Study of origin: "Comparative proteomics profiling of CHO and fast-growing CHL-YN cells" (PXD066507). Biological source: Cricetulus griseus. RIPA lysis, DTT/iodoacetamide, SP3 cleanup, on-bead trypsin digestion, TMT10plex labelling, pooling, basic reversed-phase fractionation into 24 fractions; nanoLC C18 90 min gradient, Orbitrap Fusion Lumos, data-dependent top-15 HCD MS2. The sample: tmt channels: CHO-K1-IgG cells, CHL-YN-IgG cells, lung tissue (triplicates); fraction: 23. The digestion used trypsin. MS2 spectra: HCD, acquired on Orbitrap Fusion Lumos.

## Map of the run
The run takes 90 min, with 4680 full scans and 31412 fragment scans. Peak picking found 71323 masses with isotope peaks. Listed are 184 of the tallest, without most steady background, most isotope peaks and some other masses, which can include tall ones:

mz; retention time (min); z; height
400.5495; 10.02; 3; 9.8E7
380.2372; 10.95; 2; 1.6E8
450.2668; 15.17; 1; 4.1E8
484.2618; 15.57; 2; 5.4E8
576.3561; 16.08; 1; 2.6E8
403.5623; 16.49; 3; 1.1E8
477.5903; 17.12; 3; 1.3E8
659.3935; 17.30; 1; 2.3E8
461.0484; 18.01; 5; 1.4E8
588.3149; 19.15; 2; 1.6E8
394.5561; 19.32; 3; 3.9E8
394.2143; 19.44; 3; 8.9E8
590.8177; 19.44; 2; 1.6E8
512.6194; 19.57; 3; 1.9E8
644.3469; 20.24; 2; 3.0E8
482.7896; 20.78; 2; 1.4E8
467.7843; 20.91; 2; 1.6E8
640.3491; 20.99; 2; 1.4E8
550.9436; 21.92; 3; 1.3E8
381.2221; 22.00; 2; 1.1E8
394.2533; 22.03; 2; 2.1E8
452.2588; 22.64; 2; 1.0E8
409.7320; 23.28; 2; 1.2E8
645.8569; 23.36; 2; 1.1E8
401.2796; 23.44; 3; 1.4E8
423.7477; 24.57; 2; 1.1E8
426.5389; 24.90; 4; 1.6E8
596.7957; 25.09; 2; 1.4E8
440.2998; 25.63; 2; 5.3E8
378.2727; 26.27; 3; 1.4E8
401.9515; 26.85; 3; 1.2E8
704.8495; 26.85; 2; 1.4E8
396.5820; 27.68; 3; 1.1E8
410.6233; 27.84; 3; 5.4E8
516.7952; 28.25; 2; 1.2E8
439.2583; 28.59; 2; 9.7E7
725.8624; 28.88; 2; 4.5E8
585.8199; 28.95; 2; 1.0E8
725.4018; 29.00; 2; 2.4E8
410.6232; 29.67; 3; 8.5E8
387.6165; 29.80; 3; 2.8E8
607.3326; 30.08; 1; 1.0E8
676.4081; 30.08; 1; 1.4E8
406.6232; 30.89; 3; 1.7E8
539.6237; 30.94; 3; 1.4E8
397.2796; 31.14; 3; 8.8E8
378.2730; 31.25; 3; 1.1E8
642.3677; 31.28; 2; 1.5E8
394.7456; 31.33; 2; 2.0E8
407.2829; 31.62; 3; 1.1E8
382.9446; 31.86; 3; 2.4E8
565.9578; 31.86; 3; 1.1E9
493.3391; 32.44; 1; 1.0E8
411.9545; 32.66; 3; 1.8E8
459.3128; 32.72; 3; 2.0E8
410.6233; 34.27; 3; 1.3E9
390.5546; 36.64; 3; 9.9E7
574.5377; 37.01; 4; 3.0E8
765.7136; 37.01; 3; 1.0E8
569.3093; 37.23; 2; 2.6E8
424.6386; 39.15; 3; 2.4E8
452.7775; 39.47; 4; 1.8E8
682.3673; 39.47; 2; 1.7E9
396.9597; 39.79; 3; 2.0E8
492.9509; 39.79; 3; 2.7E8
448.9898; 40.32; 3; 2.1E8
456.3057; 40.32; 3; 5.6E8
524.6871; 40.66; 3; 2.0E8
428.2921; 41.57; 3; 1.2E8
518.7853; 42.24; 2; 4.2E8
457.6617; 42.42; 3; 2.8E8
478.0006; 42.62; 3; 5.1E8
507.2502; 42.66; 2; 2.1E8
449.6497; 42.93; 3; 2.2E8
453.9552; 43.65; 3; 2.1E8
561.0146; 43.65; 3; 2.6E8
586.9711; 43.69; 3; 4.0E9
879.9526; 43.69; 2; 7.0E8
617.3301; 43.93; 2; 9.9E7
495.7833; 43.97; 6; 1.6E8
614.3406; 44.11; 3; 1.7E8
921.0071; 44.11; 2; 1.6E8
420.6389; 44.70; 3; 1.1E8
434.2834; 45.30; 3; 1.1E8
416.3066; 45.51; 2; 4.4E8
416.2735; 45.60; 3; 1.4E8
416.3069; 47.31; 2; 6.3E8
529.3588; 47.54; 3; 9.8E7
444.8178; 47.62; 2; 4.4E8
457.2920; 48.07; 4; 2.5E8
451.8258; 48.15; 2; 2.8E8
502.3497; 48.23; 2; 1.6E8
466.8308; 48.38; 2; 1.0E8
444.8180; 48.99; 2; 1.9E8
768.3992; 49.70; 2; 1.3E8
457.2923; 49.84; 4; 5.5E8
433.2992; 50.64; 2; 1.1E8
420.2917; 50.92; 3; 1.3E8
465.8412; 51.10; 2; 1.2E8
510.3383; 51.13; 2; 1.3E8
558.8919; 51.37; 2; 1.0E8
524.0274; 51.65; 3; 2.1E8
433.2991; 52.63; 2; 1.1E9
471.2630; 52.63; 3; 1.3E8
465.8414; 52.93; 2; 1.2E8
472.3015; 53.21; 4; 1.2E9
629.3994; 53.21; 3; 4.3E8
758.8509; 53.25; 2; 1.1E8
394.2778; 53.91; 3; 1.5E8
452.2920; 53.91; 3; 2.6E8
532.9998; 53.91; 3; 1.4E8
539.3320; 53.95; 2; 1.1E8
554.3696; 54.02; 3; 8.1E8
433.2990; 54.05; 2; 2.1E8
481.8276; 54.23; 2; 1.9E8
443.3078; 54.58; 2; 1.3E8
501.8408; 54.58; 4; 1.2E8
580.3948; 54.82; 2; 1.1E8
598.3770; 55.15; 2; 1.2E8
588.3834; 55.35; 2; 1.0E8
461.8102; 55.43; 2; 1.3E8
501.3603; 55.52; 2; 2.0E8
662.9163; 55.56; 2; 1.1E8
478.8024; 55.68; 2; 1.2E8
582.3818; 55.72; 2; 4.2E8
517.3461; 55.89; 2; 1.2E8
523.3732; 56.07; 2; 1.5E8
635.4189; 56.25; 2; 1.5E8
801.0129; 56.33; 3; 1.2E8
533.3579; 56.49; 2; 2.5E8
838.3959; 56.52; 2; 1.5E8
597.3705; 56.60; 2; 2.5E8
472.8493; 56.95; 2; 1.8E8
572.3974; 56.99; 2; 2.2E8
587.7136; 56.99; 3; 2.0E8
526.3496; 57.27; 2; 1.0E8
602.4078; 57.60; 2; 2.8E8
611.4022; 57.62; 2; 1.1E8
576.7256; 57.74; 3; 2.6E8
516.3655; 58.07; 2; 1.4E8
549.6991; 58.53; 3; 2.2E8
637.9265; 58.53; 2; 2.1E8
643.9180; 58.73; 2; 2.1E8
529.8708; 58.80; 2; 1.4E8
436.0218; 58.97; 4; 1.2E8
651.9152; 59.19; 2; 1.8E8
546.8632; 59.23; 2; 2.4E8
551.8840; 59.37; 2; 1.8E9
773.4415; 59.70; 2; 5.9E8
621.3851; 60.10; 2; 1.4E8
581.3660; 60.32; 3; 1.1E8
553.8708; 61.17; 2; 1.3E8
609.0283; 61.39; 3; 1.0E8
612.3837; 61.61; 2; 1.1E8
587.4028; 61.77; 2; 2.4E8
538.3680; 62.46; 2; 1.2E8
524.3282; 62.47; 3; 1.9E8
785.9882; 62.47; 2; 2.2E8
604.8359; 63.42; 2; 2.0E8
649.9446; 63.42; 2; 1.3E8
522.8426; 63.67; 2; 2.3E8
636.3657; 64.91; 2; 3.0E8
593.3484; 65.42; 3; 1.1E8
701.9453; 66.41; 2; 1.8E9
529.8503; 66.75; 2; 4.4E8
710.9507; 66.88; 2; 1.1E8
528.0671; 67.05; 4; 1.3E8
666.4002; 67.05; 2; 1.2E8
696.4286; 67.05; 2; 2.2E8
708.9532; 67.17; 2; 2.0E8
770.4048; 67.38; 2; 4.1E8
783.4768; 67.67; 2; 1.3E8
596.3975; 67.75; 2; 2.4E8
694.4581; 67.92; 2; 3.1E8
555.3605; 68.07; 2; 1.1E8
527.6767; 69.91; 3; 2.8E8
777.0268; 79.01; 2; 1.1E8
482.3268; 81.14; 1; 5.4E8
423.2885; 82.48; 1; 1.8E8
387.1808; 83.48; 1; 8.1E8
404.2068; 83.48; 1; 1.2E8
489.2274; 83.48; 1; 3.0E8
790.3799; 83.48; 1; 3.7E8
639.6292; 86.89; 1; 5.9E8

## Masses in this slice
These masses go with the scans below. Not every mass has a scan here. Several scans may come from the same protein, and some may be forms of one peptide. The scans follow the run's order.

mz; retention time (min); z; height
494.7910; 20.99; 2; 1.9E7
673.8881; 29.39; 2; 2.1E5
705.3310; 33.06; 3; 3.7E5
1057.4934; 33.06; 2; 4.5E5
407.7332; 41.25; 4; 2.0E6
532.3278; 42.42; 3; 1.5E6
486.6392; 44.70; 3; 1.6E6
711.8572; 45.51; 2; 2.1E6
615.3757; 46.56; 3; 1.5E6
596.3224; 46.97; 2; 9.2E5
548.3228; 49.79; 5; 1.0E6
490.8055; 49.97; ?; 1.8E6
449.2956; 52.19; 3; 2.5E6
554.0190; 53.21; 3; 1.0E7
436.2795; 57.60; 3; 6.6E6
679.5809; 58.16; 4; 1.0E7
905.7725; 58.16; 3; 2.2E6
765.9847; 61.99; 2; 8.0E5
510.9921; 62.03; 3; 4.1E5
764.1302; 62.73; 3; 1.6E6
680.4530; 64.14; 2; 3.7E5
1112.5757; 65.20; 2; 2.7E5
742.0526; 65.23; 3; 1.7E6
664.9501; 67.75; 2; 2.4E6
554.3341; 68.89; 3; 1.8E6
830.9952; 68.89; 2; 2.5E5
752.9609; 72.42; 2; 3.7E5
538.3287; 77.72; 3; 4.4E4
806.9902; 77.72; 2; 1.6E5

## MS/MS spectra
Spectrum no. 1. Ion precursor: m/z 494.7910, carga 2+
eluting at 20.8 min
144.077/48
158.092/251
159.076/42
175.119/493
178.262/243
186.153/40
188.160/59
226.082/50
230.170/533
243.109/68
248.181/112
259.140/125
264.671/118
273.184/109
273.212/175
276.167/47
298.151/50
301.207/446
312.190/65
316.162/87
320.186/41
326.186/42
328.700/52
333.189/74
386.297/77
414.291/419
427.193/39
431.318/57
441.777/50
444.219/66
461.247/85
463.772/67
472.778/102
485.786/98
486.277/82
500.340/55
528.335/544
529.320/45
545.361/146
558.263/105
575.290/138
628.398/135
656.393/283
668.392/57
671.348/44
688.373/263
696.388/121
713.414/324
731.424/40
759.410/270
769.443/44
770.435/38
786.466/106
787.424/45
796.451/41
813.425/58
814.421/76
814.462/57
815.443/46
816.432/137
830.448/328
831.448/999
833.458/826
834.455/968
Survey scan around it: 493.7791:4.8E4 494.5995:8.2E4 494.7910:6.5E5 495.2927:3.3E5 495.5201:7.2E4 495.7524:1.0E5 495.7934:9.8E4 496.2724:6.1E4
Identified fragments: y1-17 at 158.092, internal GT at 159.076, y1 at 175.119, tag ion at 230.170, internal NQ at 243.109, y2-17 at 259.140, a1 at 273.212, y2 at 276.167, b1 at 301.207, y3-17 at 316.162, y3 at 333.189, a2 at 386.297, b2 at 414.291, y4-17 at 444.219, y4 at 461.247, p-18(2+) at 485.786, p-17(2+) at 486.277, a3 at 500.340, b3 at 528.335, y5-17 at 558.263, y5 at 575.290, a4 at 628.398, b4 at 656.393, y6-17 at 671.348, y6 at 688.373, b5-17 at 696.388, b5 at 713.414, a6 at 786.466, b6-18 at 796.451, b6 at 814.462
Assignment: [TMT6plex]-ALNQGTR
Conf.: very strong, 99%
Protein: CDP-diacylglycerol--inositol 3-phosphatidyltransferase (Cdipt, G3I4I8)

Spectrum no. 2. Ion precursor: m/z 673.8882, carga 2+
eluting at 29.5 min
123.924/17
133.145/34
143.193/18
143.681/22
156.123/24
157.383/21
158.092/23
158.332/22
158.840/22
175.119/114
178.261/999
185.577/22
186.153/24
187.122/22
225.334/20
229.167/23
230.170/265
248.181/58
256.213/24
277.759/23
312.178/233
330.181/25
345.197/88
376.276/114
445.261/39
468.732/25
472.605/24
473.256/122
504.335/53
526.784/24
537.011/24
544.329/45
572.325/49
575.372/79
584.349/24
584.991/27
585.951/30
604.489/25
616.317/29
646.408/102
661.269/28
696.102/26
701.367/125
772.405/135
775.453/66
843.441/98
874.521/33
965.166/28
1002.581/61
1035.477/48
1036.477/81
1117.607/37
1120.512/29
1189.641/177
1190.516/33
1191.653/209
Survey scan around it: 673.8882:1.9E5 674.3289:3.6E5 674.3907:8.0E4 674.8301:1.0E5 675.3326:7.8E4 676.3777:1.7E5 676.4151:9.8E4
Identified fragments: tag ion at 230.170, b1 at 345.197, y1 at 376.276, a2 at 445.261, b2 at 473.256, y2 at 504.335, a3 at 544.329, b3 at 572.325, y3 at 575.372, y4 at 646.408, b4 at 701.367, b5 at 772.405, y5 at 775.453, b6 at 843.441, y6 at 874.521, y7 at 1002.581
Assignment: [TMT6plex]-DQVEAAQK[TMT6plex]
Conf.: very strong, 99%
Protein: Lymphatic vessel endothelial hyaluronic acid receptor 1 (Lyve1, A0A8C2N2V0)

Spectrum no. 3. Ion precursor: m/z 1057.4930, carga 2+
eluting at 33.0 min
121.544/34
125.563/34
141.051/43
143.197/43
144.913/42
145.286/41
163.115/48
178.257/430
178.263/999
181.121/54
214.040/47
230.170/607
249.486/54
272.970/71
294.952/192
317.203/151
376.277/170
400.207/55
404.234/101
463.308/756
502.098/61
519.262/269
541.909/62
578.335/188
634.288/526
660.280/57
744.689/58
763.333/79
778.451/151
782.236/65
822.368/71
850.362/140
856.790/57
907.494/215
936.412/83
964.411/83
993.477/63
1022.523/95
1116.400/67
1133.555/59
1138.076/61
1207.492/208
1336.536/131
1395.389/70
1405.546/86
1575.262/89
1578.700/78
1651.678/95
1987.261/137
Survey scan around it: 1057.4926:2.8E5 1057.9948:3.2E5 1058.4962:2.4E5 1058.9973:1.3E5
Identified fragments: tag ion at 230.170, b1 at 317.203, y1 at 376.277, b2 at 404.234, y2 at 463.308, b3 at 519.262, y3 at 578.335, b4 at 634.288, b5 at 763.333, y5 at 778.451, a6 at 822.368, b6 at 850.362, y6 at 907.494, a7 at 936.412, b7 at 964.411, y7 at 1022.523, y8-17 at 1133.555, b9 at 1207.492, b10 at 1336.536, b11-18 at 1405.546, y12-17 at 1578.700, b13 at 1651.678
Assignment: [TMT6plex]-SSDDESNQDESIDSK[TMT6plex]
Conf.: very strong, 99%
Protein: Protein sel-1 homolog 1 (Sel1l, G3HA80)

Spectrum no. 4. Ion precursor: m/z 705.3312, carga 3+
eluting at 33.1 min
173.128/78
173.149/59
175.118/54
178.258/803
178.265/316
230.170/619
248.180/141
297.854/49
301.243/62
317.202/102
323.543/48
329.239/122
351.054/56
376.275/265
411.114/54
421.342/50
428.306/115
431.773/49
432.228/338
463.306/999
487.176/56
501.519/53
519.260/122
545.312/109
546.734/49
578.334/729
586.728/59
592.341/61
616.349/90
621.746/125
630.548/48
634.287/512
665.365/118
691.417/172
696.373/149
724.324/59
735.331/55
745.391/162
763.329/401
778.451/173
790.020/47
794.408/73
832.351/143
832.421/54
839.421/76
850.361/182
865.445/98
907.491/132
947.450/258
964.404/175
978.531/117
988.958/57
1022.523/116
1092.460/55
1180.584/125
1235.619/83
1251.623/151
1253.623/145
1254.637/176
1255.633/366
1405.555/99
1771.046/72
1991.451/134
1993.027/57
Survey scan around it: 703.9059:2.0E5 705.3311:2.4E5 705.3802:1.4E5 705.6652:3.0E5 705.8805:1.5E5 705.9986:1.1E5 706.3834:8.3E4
The same neutral mass as scan 3, in a different charge state and at about the same time. Shared peaks include scan 3's b6, b7, y1, y2, y3, y5, y6 and y7.
Identified fragments: tag ion at 230.170, b1 at 317.202, y1 at 376.275, y2 at 463.306, internal NQDE at 487.176, b3 at 519.260, y3 at 578.334, b4 at 634.287, y4 at 691.417, a5 at 735.331, b5 at 763.329, y5 at 778.451, b6-18 at 832.351, b6 at 850.361, y6 at 907.491, b7 at 964.404, y7 at 1022.523, b8 at 1092.460, b11-18 at 1405.555
Assignment: [TMT6plex]-SSDDESNQDESIDSK[TMT6plex]
Conf.: very strong, 99%
Protein: Protein sel-1 homolog 1 (Sel1l, G3HA80)

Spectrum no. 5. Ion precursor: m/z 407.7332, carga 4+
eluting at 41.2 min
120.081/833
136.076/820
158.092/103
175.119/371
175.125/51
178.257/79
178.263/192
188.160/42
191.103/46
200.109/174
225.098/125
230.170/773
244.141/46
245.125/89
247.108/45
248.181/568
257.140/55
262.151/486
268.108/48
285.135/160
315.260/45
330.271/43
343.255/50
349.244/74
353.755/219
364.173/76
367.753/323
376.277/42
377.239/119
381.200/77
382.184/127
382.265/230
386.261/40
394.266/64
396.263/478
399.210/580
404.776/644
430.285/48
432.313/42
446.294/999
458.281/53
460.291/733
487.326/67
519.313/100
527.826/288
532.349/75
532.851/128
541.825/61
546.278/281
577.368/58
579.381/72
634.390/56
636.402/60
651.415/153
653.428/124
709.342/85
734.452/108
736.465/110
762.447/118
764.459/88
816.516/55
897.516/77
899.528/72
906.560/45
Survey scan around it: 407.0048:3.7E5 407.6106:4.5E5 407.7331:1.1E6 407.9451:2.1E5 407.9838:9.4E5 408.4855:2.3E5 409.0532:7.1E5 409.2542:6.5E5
Identified fragments: immonium F at 120.081, immonium Y at 136.076, y1-17 at 158.092, y1 at 175.119, y3-18(2+) at 191.103, y3(2+) at 200.109, internal HS at 225.098, tag ion at 230.170, y2-18 at 244.141, y2-17 at 245.125, internal FH-28 at 257.140, y2 at 262.151, internal FH at 285.135, a1 at 349.244, b2(2+) at 367.753, b1 at 377.239, y3-18 at 381.200, y3-17 at 382.184, b3(2+) at 396.263, y3 at 399.210, b4(2+) at 460.291, b5(2+) at 541.825, y4 at 546.278, y5 at 709.342
Assignment: [TMT6plex]-FK[TMT6plex]GQYFHSR
Conf.: very strong, 99%
Protein: Flavin-containing monooxygenase (Fmo2, A0A3L7HJG5)

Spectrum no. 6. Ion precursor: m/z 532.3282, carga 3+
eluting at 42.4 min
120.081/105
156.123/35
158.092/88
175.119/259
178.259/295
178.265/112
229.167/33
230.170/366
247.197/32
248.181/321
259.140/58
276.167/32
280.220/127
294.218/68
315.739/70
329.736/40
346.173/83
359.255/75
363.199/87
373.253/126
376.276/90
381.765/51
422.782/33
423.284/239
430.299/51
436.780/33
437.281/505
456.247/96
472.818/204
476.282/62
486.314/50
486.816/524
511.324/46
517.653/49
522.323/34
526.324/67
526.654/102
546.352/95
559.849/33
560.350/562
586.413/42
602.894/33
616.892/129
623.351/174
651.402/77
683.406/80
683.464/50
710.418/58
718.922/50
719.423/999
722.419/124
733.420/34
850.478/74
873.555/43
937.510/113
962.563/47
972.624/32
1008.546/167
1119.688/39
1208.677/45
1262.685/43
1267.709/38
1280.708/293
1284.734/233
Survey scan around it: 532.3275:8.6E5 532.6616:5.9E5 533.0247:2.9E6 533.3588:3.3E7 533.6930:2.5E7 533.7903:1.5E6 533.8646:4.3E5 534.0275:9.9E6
Identified fragments: immonium F at 120.081, y1-17 at 158.092, y1 at 175.119, tag ion at 230.170, y2-17 at 259.140, y2 at 276.167, b1(2+) at 294.218, b2(2+) at 329.736, y3-17 at 346.173, y3 at 363.199, b3(2+) at 373.253, b4(2+) at 437.281, y4 at 476.282, b5(2+) at 486.816, p-18(3+) at 526.324, p-17(3+) at 526.654, b6(2+) at 560.350, b7(2+) at 616.892, y5 at 623.351, b8-18(2+) at 651.402, y6 at 722.419, y7 at 850.478, b4 at 873.555, y8 at 937.510, b5 at 972.624, y9 at 1008.546, b6 at 1119.688
Assignment: [TMT6plex]-K[TMT6plex]ASQVFISTR
Conf.: very strong, 99%
Protein: Flavin-containing monooxygenase (Fmo2, A0A3L7HJG5)

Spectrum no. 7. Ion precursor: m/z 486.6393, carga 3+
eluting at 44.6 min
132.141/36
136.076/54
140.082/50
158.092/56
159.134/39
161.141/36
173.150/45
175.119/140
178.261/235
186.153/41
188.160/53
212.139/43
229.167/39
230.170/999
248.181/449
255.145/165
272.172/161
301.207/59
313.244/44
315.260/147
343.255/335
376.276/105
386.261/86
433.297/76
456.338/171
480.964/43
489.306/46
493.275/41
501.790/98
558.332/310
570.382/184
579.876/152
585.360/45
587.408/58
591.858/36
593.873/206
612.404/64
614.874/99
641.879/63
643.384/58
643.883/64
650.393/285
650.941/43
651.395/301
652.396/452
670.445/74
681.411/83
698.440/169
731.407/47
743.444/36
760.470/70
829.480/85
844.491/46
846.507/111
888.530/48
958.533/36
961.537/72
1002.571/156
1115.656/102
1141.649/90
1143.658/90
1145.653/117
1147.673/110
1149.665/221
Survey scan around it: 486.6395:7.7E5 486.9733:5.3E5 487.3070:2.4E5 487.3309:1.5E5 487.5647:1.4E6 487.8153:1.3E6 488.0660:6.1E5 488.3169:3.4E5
Identified fragments: y1-17 at 158.092, y1 at 175.119, tag ion at 230.170, y2-17 at 255.145, y2 at 272.172, a1 at 315.260, b1 at 343.255, b2 at 456.338, p-17(3+) at 480.964, y6-17(2+) at 493.275, y6(2+) at 501.790, y7(2+) at 558.332, b3 at 570.382, b6-17(2+) at 585.360, b6(2+) at 593.873, y3-17 at 612.404, a4 at 670.445, b4-17 at 681.411, b4 at 698.440, internal NQMK[TMT6plex] at 731.407, y4-17 at 743.444, y4 at 760.470, b5 at 829.480, y5 at 888.530, y6 at 1002.571, y7 at 1115.656
Assignment: [TMT6plex]-IINQMK[TMT6plex]PR
Conf.: very strong, 99%
Protein: Cleavage and polyadenylation specificity factor subunit 2 (I79_017234, G3I1H7)

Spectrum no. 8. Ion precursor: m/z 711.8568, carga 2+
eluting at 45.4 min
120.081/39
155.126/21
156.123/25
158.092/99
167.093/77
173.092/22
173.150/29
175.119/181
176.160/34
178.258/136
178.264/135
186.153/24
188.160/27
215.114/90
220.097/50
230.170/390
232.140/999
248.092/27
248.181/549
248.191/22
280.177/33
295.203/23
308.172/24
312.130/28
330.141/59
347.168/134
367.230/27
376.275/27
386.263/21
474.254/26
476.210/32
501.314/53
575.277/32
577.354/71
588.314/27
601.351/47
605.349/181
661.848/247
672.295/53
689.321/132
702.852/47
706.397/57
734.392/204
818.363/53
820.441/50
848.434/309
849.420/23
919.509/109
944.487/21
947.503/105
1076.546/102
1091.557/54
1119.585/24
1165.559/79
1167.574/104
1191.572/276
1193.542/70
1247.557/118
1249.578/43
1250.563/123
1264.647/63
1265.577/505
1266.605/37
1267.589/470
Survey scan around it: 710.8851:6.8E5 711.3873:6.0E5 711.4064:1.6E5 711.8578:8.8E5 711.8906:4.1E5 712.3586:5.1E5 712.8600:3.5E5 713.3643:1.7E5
Identified fragments: immonium F at 120.081, y1-17 at 158.092, y1 at 175.119, y2-17 at 215.114, tag ion at 230.170, y2 at 232.140, y3-17 at 330.141, y3 at 347.168, b5(2+) at 474.254, y4 at 476.210, y5 at 575.277, a2 at 577.354, b2 at 605.349, y6-17 at 672.295, y6 at 689.321, p-18(2+) at 702.852, a3 at 706.397, b3 at 734.392, y7 at 818.363, a4 at 820.441, b4 at 848.434, a5 at 919.509, b5 at 947.503, b6 at 1076.546, b7 at 1191.572
Assignment: [TMT6plex]-FK[Succinyl]ENVEDGR
Conf.: strong, 90%
Protein: Flavin-containing monooxygenase (Fmo2, A0A3L7HJG5)

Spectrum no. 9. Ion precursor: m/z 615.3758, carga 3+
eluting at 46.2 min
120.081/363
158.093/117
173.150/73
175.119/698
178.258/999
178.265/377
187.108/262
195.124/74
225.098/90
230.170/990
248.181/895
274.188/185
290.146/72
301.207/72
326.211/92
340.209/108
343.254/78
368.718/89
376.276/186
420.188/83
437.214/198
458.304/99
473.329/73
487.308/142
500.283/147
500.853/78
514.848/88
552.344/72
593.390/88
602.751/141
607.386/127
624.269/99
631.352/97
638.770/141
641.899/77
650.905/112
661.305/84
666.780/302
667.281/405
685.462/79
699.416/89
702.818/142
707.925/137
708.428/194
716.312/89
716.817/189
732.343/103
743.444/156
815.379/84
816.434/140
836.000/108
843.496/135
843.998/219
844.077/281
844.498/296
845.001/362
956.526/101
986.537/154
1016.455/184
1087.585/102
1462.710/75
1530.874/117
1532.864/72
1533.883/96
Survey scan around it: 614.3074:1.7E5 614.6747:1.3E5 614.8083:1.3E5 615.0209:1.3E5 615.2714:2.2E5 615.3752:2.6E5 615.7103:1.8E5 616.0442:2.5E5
Identified fragments: y1-17 at 158.093, y1 at 175.119, tag ion at 230.170, b5(2+) at 458.304, b6(2+) at 514.848, b8(2+) at 607.386, y6 at 631.352, b9-18(2+) at 641.899, b9(2+) at 650.905, b10-17(2+) at 699.416, b10(2+) at 707.925, b10(2+) iso1 at 708.428, b11(2+) at 743.444, y8 at 816.434, y10 at 986.537, y11 at 1087.585
Assignment: [TMT6plex]-GK[TMT6plex]LTGLGQSNAALR
Conf.: very strong, 99%
Protein: Golgin subfamily A member 3 isoform X1 (Golga3, A0A9J7GW86)

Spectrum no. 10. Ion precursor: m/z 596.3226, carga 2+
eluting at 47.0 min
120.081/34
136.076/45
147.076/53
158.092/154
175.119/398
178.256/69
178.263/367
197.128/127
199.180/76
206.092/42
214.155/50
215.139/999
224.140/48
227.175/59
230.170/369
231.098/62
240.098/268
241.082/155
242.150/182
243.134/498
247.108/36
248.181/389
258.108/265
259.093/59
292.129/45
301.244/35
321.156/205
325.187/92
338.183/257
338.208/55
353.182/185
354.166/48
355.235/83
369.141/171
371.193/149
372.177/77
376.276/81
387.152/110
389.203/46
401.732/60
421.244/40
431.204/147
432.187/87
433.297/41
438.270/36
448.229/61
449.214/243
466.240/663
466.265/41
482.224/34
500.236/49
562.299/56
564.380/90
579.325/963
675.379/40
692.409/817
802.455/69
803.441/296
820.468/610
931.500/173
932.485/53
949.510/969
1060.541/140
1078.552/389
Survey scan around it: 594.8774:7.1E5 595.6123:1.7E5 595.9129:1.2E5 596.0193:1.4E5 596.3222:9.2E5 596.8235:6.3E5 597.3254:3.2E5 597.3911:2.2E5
Identified fragments: immonium Y at 136.076, y1-17 at 158.092, y1 at 175.119, internal LI-28 at 199.180, internal QL-28 at 214.155, a2 at 215.139, internal LI at 227.175, internal EE-28 at 231.098, internal EQ-18 at 240.098, internal EE-18 at 241.082, internal QL at 242.150, b2 at 243.134, internal EQ at 258.108, internal EE at 259.093, internal QY at 292.129, y2-17 at 321.156, y2 at 338.183, internal EQL-18 at 353.182, b3-18 at 354.166, internal QLI at 355.235, internal EEQ-18 at 369.141, internal EQL at 371.193, b3 at 372.177, internal EEQ at 387.152, y3-18 at 448.229, y3-17 at 449.214, y3 at 466.240, b4-18 at 482.224, b4 at 500.236, y4-17 at 562.299, y4 at 579.325, y5-17 at 675.379, y5 at 692.409, y6-17 at 803.441, y6 at 820.468, y7-18 at 931.500, y7-17 at 932.485, y7 at 949.510, y8-18 at 1060.541, y8 at 1078.552
Assignment: LEEQLIQYR
Conf.: very strong, 99%
Protein: Golgin subfamily A member 3 isoform X1 (Golga3, A0A9J7GW86)

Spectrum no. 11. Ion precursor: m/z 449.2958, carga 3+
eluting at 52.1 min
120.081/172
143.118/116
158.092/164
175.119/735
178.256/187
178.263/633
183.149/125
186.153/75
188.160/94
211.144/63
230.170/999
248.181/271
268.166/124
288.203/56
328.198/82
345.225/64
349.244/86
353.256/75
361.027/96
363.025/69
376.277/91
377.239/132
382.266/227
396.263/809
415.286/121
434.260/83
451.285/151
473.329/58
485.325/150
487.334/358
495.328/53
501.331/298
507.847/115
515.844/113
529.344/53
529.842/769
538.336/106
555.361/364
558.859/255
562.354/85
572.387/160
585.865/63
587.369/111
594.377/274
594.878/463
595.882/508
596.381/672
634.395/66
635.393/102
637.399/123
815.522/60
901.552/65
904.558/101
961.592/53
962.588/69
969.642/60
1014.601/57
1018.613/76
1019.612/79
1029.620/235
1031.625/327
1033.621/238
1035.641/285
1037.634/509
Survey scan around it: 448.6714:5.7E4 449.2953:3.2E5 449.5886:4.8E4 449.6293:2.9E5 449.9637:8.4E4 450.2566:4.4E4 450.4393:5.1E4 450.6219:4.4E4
Identified fragments: immonium F at 120.081, y1-17 at 158.092, y1 at 175.119, tag ion at 230.170, internal PLG at 268.166, y2 at 288.203, y3-17 at 328.198, y3 at 345.225, a1 at 349.244, b1 at 377.239, b3(2+) at 396.263, b2 at 434.260, y7(2+) at 485.325, b5(2+) at 501.331, b6(2+) at 529.842, y5-17 at 538.336, y5 at 555.361, y7 at 969.642
Assignment: [TMT6plex]-FGK[TMT6plex]PLGIR
Conf.: very strong, 99%
Protein: Probable ATP-dependent RNA helicase DDX23 (Ddx23, G3I6K0)

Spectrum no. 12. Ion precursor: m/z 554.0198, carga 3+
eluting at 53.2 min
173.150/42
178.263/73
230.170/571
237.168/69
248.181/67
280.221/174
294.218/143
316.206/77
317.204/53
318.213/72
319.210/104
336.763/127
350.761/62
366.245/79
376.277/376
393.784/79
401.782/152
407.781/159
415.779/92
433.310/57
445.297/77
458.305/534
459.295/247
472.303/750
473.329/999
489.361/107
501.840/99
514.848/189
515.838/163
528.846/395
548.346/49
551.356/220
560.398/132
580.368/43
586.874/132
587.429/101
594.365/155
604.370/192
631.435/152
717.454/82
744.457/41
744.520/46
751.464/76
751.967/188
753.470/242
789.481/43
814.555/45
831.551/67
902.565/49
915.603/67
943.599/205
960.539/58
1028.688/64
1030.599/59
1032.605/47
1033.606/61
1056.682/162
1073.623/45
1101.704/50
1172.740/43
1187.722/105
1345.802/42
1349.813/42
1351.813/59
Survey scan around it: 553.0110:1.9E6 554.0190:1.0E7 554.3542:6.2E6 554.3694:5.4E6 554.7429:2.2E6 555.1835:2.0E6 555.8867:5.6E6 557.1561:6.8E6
Identified fragments: tag ion at 230.170, y2(2+) at 237.168, b1(2+) at 294.218, b2(2+) at 350.761, y1 at 376.277, b3(2+) at 407.781, b4(2+) at 472.303, y2 at 473.329, b5(2+) at 528.846, p-17(3+) at 548.346, b1 at 587.429, b6(2+) at 594.365, y3 at 604.370, y4 at 717.454, b3 at 814.555, a4 at 915.603, b4 at 943.599, y6 at 960.539, a5 at 1028.688, b5 at 1056.682, y7 at 1073.623, b6 at 1187.722
Assignment: [TMT6plex]-K[TMT6plex]INELMPK[TMT6plex]
Conf.: very strong, 99%
Protein: Mesencephalic astrocyte-derived neurotrophic factor (I79_006608, G3H8A8)

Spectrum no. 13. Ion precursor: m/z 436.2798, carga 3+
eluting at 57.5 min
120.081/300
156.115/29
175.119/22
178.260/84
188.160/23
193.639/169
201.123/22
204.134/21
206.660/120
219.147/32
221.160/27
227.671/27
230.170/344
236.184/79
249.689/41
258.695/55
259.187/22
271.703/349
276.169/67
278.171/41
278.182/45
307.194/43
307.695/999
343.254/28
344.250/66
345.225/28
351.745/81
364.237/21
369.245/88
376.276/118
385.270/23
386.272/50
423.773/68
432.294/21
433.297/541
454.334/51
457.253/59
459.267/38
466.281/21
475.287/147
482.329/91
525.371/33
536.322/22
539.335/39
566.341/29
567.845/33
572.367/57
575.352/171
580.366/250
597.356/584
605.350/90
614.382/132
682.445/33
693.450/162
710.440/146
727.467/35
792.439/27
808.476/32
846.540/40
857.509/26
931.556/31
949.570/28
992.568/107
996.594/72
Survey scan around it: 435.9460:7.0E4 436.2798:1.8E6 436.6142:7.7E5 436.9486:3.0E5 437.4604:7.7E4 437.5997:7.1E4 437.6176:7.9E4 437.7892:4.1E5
Identified fragments: immonium F at 120.081, b1(2+) at 193.639, tag ion at 230.170, b3(2+) at 307.695, b4(2+) at 364.237, y1 at 376.276, b1 at 386.272, y2 at 433.297, b6(2+) at 466.281, b2-17 at 482.329, y3 at 580.366, b3-17 at 597.356, b3 at 614.382, y4 at 693.450, b4-17 at 710.440, b4 at 727.467, y5 at 808.476, b5-17 at 857.509, b6 at 931.556
Assignment: [TMT6plex]-RIDLFGK[TMT6plex]
Conf.: very strong, 99%
Protein: Flavin-containing monooxygenase (Fmo2, A0A3L7HJG5)

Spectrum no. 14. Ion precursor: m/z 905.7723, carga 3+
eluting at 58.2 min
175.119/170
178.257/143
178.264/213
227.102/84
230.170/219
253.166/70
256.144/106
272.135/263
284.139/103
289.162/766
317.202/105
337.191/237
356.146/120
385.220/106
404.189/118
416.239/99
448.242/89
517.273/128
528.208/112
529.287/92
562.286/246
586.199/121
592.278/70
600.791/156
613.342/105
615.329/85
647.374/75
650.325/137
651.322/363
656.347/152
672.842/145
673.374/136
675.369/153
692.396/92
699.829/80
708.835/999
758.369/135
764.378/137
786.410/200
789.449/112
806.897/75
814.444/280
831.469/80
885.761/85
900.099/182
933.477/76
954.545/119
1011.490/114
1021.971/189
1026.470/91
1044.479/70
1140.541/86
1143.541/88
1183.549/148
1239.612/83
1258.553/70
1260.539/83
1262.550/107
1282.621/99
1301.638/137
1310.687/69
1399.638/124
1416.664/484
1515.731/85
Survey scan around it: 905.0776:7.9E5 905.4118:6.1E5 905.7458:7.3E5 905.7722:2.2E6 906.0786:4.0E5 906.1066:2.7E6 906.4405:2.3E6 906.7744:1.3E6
Identified fragments: y1 at 175.119, internal PE at 227.102, tag ion at 230.170, internal PW-28 at 256.144, y2-17 at 272.135, internal PW at 284.139, y2 at 289.162, b1 at 317.202, y5(2+) at 337.191, internal PEE at 356.146, internal DLR at 385.220, y3 at 404.189, b5(2+) at 416.239, b2 at 448.242, internal PWED at 528.208, b7(2+) at 529.287, b3 at 562.286, internal PEEDD at 586.199, y9-17(2+) at 592.278, y9(2+) at 600.791, a4 at 647.374, y10(2+) at 650.325, b9(2+) at 651.322, y5-17 at 656.347, y5 at 673.374, b4 at 675.369, b10-18(2+) at 699.829, b10(2+) at 708.835, b11(2+) at 758.369, b12(2+) at 806.897, b5-17 at 814.444, b5 at 831.469, p-17(3+) at 900.099, b15(2+) at 1021.971, y9-17 at 1183.549, y10-17 at 1282.621, b9 at 1301.638, b10-17 at 1399.638, b10 at 1416.664, b11 at 1515.731
Assignment: [TMT6plex]-SMNLRPEEDDVPWEDLRDNR
Conf.: very strong, 99%
Protein: N-alpha-acetyltransferase 25, NatB auxiliary subunit (Naa25, G3H283)
Probable second peptide in the scan: [TMT6plex]-AYNADFDGDEMNAHFPQSELGR, charge 3, m/z 905.08; its peaks: b5 at 764.378, y7 at 786.410, y8 at 933.477, b7 at 1026.470

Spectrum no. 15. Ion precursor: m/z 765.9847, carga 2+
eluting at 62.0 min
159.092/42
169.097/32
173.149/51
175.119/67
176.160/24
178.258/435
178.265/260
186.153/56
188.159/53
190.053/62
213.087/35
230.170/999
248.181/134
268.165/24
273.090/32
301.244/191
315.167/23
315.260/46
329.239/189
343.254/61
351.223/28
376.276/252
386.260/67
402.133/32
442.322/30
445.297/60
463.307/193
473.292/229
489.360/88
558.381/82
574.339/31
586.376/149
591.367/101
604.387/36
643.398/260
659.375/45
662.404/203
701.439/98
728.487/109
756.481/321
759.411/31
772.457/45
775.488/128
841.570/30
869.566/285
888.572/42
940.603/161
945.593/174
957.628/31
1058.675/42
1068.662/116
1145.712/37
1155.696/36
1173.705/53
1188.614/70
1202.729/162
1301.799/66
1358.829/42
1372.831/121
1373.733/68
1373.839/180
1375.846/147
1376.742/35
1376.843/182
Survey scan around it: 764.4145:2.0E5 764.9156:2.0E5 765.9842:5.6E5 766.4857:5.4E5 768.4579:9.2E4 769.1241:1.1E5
Identified fragments: tag ion at 230.170, a1 at 301.244, internal GSLG at 315.167, b1 at 329.239, y1 at 376.276, b2 at 386.260, a3 at 445.297, y2 at 463.307, b3 at 473.292, a4 at 558.381, y3-17 at 574.339, b4 at 586.376, y3 at 591.367, b5 at 643.398, y4 at 662.404, a6 at 728.487, b6 at 756.481, y5 at 775.488, a7 at 841.570, b7 at 869.566, y6 at 888.572, b8 at 940.603, y7 at 945.593, y8 at 1058.675, b9 at 1068.662, y9 at 1145.712, b10 at 1155.696, y10 at 1202.729
Assignment: [TMT6plex]-VGSLGLLAQSK[TMT6plex]
Conf.: very strong, 99%
Protein: Golgin subfamily A member 3 isoform X1 (Golga3, A0A9J7GW86)

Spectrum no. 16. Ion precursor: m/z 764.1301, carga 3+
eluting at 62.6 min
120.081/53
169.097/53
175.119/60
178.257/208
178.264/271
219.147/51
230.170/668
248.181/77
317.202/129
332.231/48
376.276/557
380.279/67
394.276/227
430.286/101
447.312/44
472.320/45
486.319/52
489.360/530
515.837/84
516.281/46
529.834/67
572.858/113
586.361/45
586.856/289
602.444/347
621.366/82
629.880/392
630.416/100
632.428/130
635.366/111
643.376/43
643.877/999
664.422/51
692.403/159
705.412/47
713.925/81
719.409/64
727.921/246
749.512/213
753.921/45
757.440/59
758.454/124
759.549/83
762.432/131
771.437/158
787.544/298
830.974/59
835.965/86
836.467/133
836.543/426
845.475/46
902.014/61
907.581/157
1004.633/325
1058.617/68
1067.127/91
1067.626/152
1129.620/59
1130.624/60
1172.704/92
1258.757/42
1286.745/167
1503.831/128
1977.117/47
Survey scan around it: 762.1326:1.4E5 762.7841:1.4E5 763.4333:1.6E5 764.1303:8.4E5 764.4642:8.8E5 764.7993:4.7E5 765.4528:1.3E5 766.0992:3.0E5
Identified fragments: immonium F at 120.081, internal PA at 169.097, tag ion at 230.170, b1 at 317.202, y1 at 376.276, b3(2+) at 394.276, b2 at 430.286, b5(2+) at 486.319, y2 at 489.360, internal PASFL at 516.281, b6(2+) at 529.834, b7(2+) at 586.856, y3 at 602.444, b8-17(2+) at 635.366, b8(2+) at 643.877, b9(2+) at 692.403, b10-17(2+) at 719.409, b10(2+) at 727.921, y4 at 749.512, p-17(3+) at 758.454, a3 at 759.549, b11-18(2+) at 762.432, b11(2+) at 771.437, b3 at 787.544, b12-18(2+) at 835.965, b12-18(2+) iso1 at 836.467, y5 at 836.543, y6 at 907.581, y7 at 1004.633, b7 at 1172.704, a8 at 1258.757, b8 at 1286.745, y12 at 1503.831
Assignment: [TMT6plex]-SLK[TMT6plex]PSSNNPASFLLK[TMT6plex]
Conf.: very strong, 99%
Protein: Flavin-containing monooxygenase (Fmo2, A0A3L7HJG5)

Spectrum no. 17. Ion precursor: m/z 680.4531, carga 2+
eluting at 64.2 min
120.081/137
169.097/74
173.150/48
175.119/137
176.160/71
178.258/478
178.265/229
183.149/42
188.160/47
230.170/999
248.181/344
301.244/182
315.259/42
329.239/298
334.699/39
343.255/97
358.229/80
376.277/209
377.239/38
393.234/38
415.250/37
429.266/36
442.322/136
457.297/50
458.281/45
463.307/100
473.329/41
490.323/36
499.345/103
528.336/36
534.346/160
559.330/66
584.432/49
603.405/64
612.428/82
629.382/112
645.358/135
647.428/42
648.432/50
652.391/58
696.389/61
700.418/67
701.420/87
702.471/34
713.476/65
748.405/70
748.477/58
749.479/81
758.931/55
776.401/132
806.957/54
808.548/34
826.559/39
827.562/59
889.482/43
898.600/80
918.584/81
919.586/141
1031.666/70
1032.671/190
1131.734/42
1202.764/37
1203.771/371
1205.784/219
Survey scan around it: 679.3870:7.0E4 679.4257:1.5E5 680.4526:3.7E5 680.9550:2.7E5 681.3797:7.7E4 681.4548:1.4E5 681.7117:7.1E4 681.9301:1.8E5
Identified fragments: tag ion at 230.170, a1 at 301.244, b1 at 329.239, y1 at 376.277, b2 at 442.322, y2 at 463.307, b3 at 499.345, y3 at 534.346, a4 at 584.432, b4 at 612.428, y4 at 647.428, b5 at 713.476, y5 at 748.477, b6-18 at 808.548, b6 at 826.559, y7 at 918.584, y8 at 1031.666
Assignment: [TMT6plex]-VLGLTLASK[TMT6plex]
Conf.: very strong, 99%
Protein: Lymphatic vessel endothelial hyaluronic acid receptor 1 (Lyve1, A0A8C2N2V0)

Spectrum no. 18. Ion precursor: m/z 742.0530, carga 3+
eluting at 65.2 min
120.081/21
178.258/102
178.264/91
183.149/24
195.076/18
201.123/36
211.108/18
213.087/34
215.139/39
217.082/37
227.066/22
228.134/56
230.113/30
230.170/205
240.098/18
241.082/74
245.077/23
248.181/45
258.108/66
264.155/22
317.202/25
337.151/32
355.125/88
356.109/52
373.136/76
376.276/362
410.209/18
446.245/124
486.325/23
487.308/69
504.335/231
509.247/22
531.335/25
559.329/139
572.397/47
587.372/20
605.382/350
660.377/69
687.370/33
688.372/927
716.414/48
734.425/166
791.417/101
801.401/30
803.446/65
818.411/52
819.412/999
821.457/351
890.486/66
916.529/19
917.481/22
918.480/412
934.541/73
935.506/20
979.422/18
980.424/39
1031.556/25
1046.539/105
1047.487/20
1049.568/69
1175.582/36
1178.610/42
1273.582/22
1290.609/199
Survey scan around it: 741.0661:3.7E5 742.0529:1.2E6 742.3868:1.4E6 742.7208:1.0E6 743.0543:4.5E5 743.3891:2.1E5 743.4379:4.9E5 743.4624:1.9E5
Identified fragments: internal LS at 201.123, internal SE at 217.082, internal ED-18 at 227.066, internal VQ at 228.134, internal TQ at 230.113, tag ion at 230.170, internal QE-18 at 240.098, internal ED at 245.077, internal QE at 258.108, b1 at 317.202, internal QED-18 at 355.125, internal QED at 373.136, y1 at 376.276, b2 at 446.245, y2-18 at 486.325, y2-17 at 487.308, y2 at 504.335, a3 at 531.335, b3 at 559.329, y3-18 at 587.372, y3 at 605.382, a4 at 660.377, b4 at 688.372, y4-18 at 716.414, y4 at 734.425, a5 at 791.417, b5-18 at 801.401, y5-18 at 803.446, b5 at 819.412, y5 at 821.457, a6 at 890.486, y6-18 at 916.529, b6 at 918.480, y6 at 934.541, y7-18 at 1031.556, b7 at 1046.539, y7 at 1049.568, b8 at 1175.582, y8 at 1178.610, b9-17 at 1273.582, b9 at 1290.609
Assignment: [TMT6plex]-SELEMVQEDLSETQK[TMT6plex]
Conf.: very strong, 99%
Protein: Golgin subfamily A member 3 isoform X1 (Golga3, A0A9J7GW86)

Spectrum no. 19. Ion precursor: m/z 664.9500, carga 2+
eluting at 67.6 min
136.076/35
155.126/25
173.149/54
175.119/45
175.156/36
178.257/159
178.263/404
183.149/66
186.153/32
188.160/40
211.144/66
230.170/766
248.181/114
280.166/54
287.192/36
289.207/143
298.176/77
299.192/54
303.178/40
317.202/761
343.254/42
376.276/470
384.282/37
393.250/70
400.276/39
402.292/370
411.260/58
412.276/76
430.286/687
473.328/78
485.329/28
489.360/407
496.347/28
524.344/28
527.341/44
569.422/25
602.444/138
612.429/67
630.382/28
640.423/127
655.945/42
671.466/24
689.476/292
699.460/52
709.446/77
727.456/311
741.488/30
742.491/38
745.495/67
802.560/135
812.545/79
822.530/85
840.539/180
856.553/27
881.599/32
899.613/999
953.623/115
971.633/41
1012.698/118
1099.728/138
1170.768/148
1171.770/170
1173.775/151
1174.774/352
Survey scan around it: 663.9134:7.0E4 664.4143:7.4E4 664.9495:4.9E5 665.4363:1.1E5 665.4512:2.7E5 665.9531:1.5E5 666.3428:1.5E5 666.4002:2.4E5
Identified fragments: internal LP-28 at 183.149, internal LP at 211.144, tag ion at 230.170, internal PLS-18 at 280.166, a1 at 289.207, internal PLS at 298.176, b1 at 317.202, y1 at 376.276, a2 at 402.292, internal LPLS at 411.260, b2-18 at 412.276, b2 at 430.286, y2 at 489.360, internal PLSIL at 524.344, b3 at 527.341, y3 at 602.444, a4 at 612.429, b4 at 640.423, p-18(2+) at 655.945, y4-18 at 671.466, y4 at 689.476, a5 at 699.460, b5-18 at 709.446, b5 at 727.456, y5 at 802.560, a6 at 812.545, b6-18 at 822.530, b6 at 840.539, y6-18 at 881.599, y6 at 899.613, b7 at 953.623, y7 at 1012.698
Assignment: [TMT6plex]-SLPLSILK[TMT6plex]
Conf.: very strong, 99%
Protein: Nucleolar MIF4G domain-containing protein 1 (A0A8C2MMT3)

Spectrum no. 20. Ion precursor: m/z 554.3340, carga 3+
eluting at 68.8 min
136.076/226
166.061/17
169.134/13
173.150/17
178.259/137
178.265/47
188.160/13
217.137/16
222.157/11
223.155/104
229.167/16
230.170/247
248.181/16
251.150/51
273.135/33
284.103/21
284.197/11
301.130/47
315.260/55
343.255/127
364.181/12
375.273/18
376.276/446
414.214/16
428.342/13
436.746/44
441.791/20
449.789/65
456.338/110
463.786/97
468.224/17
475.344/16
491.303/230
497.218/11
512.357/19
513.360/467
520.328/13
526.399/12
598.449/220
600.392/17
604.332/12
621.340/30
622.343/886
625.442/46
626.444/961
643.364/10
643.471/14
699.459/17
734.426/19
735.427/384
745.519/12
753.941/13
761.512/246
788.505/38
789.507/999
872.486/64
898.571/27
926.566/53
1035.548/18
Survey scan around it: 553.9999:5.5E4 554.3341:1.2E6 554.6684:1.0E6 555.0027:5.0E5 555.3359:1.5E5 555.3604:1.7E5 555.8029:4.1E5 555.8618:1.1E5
Identified fragments: immonium Y at 136.076, internal HI-28 at 223.155, tag ion at 230.170, internal HI at 251.150, internal YH-28 at 273.135, internal LGL at 284.197, internal YH at 301.130, a1 at 315.260, b1 at 343.255, y1 at 376.276, internal LYH at 414.214, a2 at 428.342, y5(2+) at 436.746, b2 at 456.338, b6(2+) at 463.786, y2 at 491.303, internal HIMD at 497.218, b3 at 513.360, b7(2+) at 520.328, a4 at 598.449, y3-18 at 604.332, y3 at 622.343, b4 at 626.444, b9(2+) at 643.364, y4 at 735.427, a5 at 761.512, b5 at 789.507, y5 at 872.486, a6 at 898.571, b6 at 926.566, y6 at 1035.548
Assignment: [TMT6plex]-LLGLYHIMDK[TMT6plex]
Conf.: very strong, 99%
Protein: N-alpha-acetyltransferase 25, NatB auxiliary subunit (Naa25, G3H283)

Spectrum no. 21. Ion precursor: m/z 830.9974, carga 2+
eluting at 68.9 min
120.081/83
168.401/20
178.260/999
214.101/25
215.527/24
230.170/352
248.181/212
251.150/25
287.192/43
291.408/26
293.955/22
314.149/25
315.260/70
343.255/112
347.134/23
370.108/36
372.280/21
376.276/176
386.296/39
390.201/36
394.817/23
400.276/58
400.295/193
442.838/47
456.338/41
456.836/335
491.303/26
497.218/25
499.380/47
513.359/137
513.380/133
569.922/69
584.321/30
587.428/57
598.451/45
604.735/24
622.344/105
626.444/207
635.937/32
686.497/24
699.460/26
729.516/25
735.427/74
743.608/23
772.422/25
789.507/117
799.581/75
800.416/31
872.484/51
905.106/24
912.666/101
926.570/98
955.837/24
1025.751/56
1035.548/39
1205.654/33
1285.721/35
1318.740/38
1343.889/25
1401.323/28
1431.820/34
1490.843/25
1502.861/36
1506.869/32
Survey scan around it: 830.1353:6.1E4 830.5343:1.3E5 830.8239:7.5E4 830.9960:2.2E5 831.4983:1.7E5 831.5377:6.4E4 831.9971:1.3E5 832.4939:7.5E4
Same neutral mass as scan 20, in a different charge state and at about the same time. The peaks in common include that scan's b5, b6, y1, y2, y3, y4, y5 and y6.
Identified fragments: tag ion at 230.170, a1 at 315.260, b1 at 343.255, y1 at 376.276, b2 at 456.338, y2 at 491.303, internal HIMD at 497.218, b3 at 513.359, a4 at 598.451, y3 at 622.344, b4 at 626.444, y4 at 735.427, b5 at 789.507, y5 at 872.484, b6 at 926.570, y6 at 1035.548, y8 at 1205.654, b9 at 1285.721, y9 at 1318.740
Assignment: [TMT6plex]-LLGLYHIMDK[TMT6plex]
Conf.: very strong, 99%
Protein: N-alpha-acetyltransferase 25, NatB auxiliary subunit (Naa25, G3H283)

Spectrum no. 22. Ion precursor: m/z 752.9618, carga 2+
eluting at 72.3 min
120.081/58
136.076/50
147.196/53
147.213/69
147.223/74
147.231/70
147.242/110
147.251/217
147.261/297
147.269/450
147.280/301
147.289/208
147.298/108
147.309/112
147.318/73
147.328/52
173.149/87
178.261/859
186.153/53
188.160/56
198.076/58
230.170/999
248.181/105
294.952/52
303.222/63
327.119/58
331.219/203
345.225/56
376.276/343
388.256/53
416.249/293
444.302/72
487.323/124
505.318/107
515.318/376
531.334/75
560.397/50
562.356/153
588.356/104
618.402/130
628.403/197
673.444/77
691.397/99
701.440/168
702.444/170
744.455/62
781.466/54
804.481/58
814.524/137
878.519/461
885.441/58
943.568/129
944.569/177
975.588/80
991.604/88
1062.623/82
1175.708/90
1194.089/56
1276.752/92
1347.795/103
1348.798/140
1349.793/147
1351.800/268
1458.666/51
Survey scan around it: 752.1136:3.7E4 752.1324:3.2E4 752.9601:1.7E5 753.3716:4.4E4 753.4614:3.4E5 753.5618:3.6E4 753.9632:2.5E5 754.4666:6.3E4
Identified fragments: tag ion at 230.170, a1 at 303.222, b1 at 331.219, y1 at 376.276, b2 at 444.302, b3 at 531.334, y2 at 562.356, b4 at 588.356, a5 at 673.444, y3 at 691.397, b5 at 701.440, y4 at 804.481, b6 at 814.524, b7 at 943.568
Assignment: [TMT6plex]-TLSGLLEWK[TMT6plex]
Conf.: very strong, 99%
Protein: Heterogeneous nuclear ribonucleoprotein L-like isoform X3 (Hnrnpll, A0A9J7GE43)

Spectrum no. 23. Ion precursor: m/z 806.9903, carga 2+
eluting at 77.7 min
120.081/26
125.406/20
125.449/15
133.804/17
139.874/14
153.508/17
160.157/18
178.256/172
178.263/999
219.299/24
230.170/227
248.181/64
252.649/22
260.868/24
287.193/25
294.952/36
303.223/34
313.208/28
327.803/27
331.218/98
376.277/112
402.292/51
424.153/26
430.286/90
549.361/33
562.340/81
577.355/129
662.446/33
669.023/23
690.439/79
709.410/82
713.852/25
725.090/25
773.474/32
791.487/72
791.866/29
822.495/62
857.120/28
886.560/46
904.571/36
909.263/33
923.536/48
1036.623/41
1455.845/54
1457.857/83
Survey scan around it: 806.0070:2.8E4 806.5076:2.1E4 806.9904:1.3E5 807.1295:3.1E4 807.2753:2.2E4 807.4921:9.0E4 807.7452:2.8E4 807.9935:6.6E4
Identified fragments: immonium F at 120.081, tag ion at 230.170, a1 at 303.223, b1 at 331.218, y1 at 376.277, a2 at 402.292, b2 at 430.286, a3 at 549.361, y3 at 562.340, b3 at 577.355, a4 at 662.446, b4 at 690.439, y4 at 709.410, b5-18 at 773.474, b5 at 791.487, y5 at 822.495, b6-18 at 886.560, b6 at 904.571, y6 at 923.536, y7 at 1036.623
Assignment: [TMT6plex]-TVFLTLFGEK[TMT6plex]
Conf.: very strong, 99%
Protein: Phosphotransferase (H671_1g1700, A0A061IR34)

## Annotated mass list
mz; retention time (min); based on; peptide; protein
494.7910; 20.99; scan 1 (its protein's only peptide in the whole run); [TMT6plex]-ALNQGTR; Cdipt (rests on one peptide)
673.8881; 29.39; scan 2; [TMT6plex]-DQVEAAQK[TMT6plex]; Lyve1
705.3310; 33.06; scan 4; [TMT6plex]-SSDDESNQDESIDSK[TMT6plex]; Sel1l
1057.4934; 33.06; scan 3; [TMT6plex]-SSDDESNQDESIDSK[TMT6plex]; Sel1l
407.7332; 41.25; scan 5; [TMT6plex]-FK[TMT6plex]GQYFHSR; Fmo2
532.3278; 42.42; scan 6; [TMT6plex]-K[TMT6plex]ASQVFISTR; Fmo2
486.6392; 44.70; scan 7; [TMT6plex]-IINQMK[TMT6plex]PR; Cleavage and polyadenylation specificity factor subunit 2 (G3I1H7)
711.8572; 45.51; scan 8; [TMT6plex]-FK[Succinyl]ENVEDGR; Fmo2
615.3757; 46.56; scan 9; [TMT6plex]-GK[TMT6plex]LTGLGQSNAALR; Golga3
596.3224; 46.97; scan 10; LEEQLIQYR; Golga3
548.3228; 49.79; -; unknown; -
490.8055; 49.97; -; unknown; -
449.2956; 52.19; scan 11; [TMT6plex]-FGK[TMT6plex]PLGIR; Ddx23
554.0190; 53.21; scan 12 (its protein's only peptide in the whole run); [TMT6plex]-K[TMT6plex]INELMPK[TMT6plex]; Mesencephalic astrocyte-derived neurotrophic factor (G3H8A8) (rests on one peptide)
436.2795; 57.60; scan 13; [TMT6plex]-RIDLFGK[TMT6plex]; Fmo2
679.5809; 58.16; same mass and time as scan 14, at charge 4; [TMT6plex]-SMNLRPEEDDVPWEDLRDNR; Naa25
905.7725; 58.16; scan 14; [TMT6plex]-SMNLRPEEDDVPWEDLRDNR; Naa25
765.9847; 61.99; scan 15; [TMT6plex]-VGSLGLLAQSK[TMT6plex]; Golga3
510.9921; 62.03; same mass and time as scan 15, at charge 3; [TMT6plex]-VGSLGLLAQSK[TMT6plex]; Golga3
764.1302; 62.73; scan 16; [TMT6plex]-SLK[TMT6plex]PSSNNPASFLLK[TMT6plex]; Fmo2
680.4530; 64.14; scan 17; [TMT6plex]-VLGLTLASK[TMT6plex]; Lyve1
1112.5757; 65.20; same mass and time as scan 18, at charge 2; [TMT6plex]-SELEMVQEDLSETQK[TMT6plex]; Golga3
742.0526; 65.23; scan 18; [TMT6plex]-SELEMVQEDLSETQK[TMT6plex]; Golga3
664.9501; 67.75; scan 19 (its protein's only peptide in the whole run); [TMT6plex]-SLPLSILK[TMT6plex]; Nucleolar MIF4G domain-containing protein 1 (A0A8C2MMT3) (rests on one peptide)
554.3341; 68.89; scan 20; [TMT6plex]-LLGLYHIMDK[TMT6plex]; Naa25
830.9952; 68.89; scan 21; [TMT6plex]-LLGLYHIMDK[TMT6plex]; Naa25
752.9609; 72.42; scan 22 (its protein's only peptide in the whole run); [TMT6plex]-TLSGLLEWK[TMT6plex]; Hnrnpll (rests on one peptide)
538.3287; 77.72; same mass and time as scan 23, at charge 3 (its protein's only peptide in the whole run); [TMT6plex]-TVFLTLFGEK[TMT6plex]; Phosphotransferase (A0A061IR34) (rests on one peptide)
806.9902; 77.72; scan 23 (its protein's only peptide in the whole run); [TMT6plex]-TVFLTLFGEK[TMT6plex]; Phosphotransferase (A0A061IR34) (rests on one peptide)

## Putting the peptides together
- Scans 2 and 17: 2 peptides of Lymphatic vessel endothelial hyaluronic acid receptor 1 (Lyve1, A0A8C2N2V0). These scans cover residues 62-78 of its 318 residues.
- Scans 5, 6, 8, 13 and 16: 5 peptides of Flavin-containing monooxygenase (Fmo2, A0A3L7HJG5). These scans cover residues 43-51, 166-174, 206-215, 416-422 and 503-517 of its 535 residues.
- Scans 9, 10, 15 and 18: 4 peptides of Golgin subfamily A member 3 isoform X1 (Golga3, A0A9J7GW86). These scans cover residues 172-180, 237-247, 1129-1142 and 1340-1354 of its 1501 residues.
- Scans 14, 20 and 21: 2 peptides of N-alpha-acetyltransferase 25, NatB auxiliary subunit (Naa25, G3H283). These scans cover residues 423-432 and 637-656 of its 972 residues.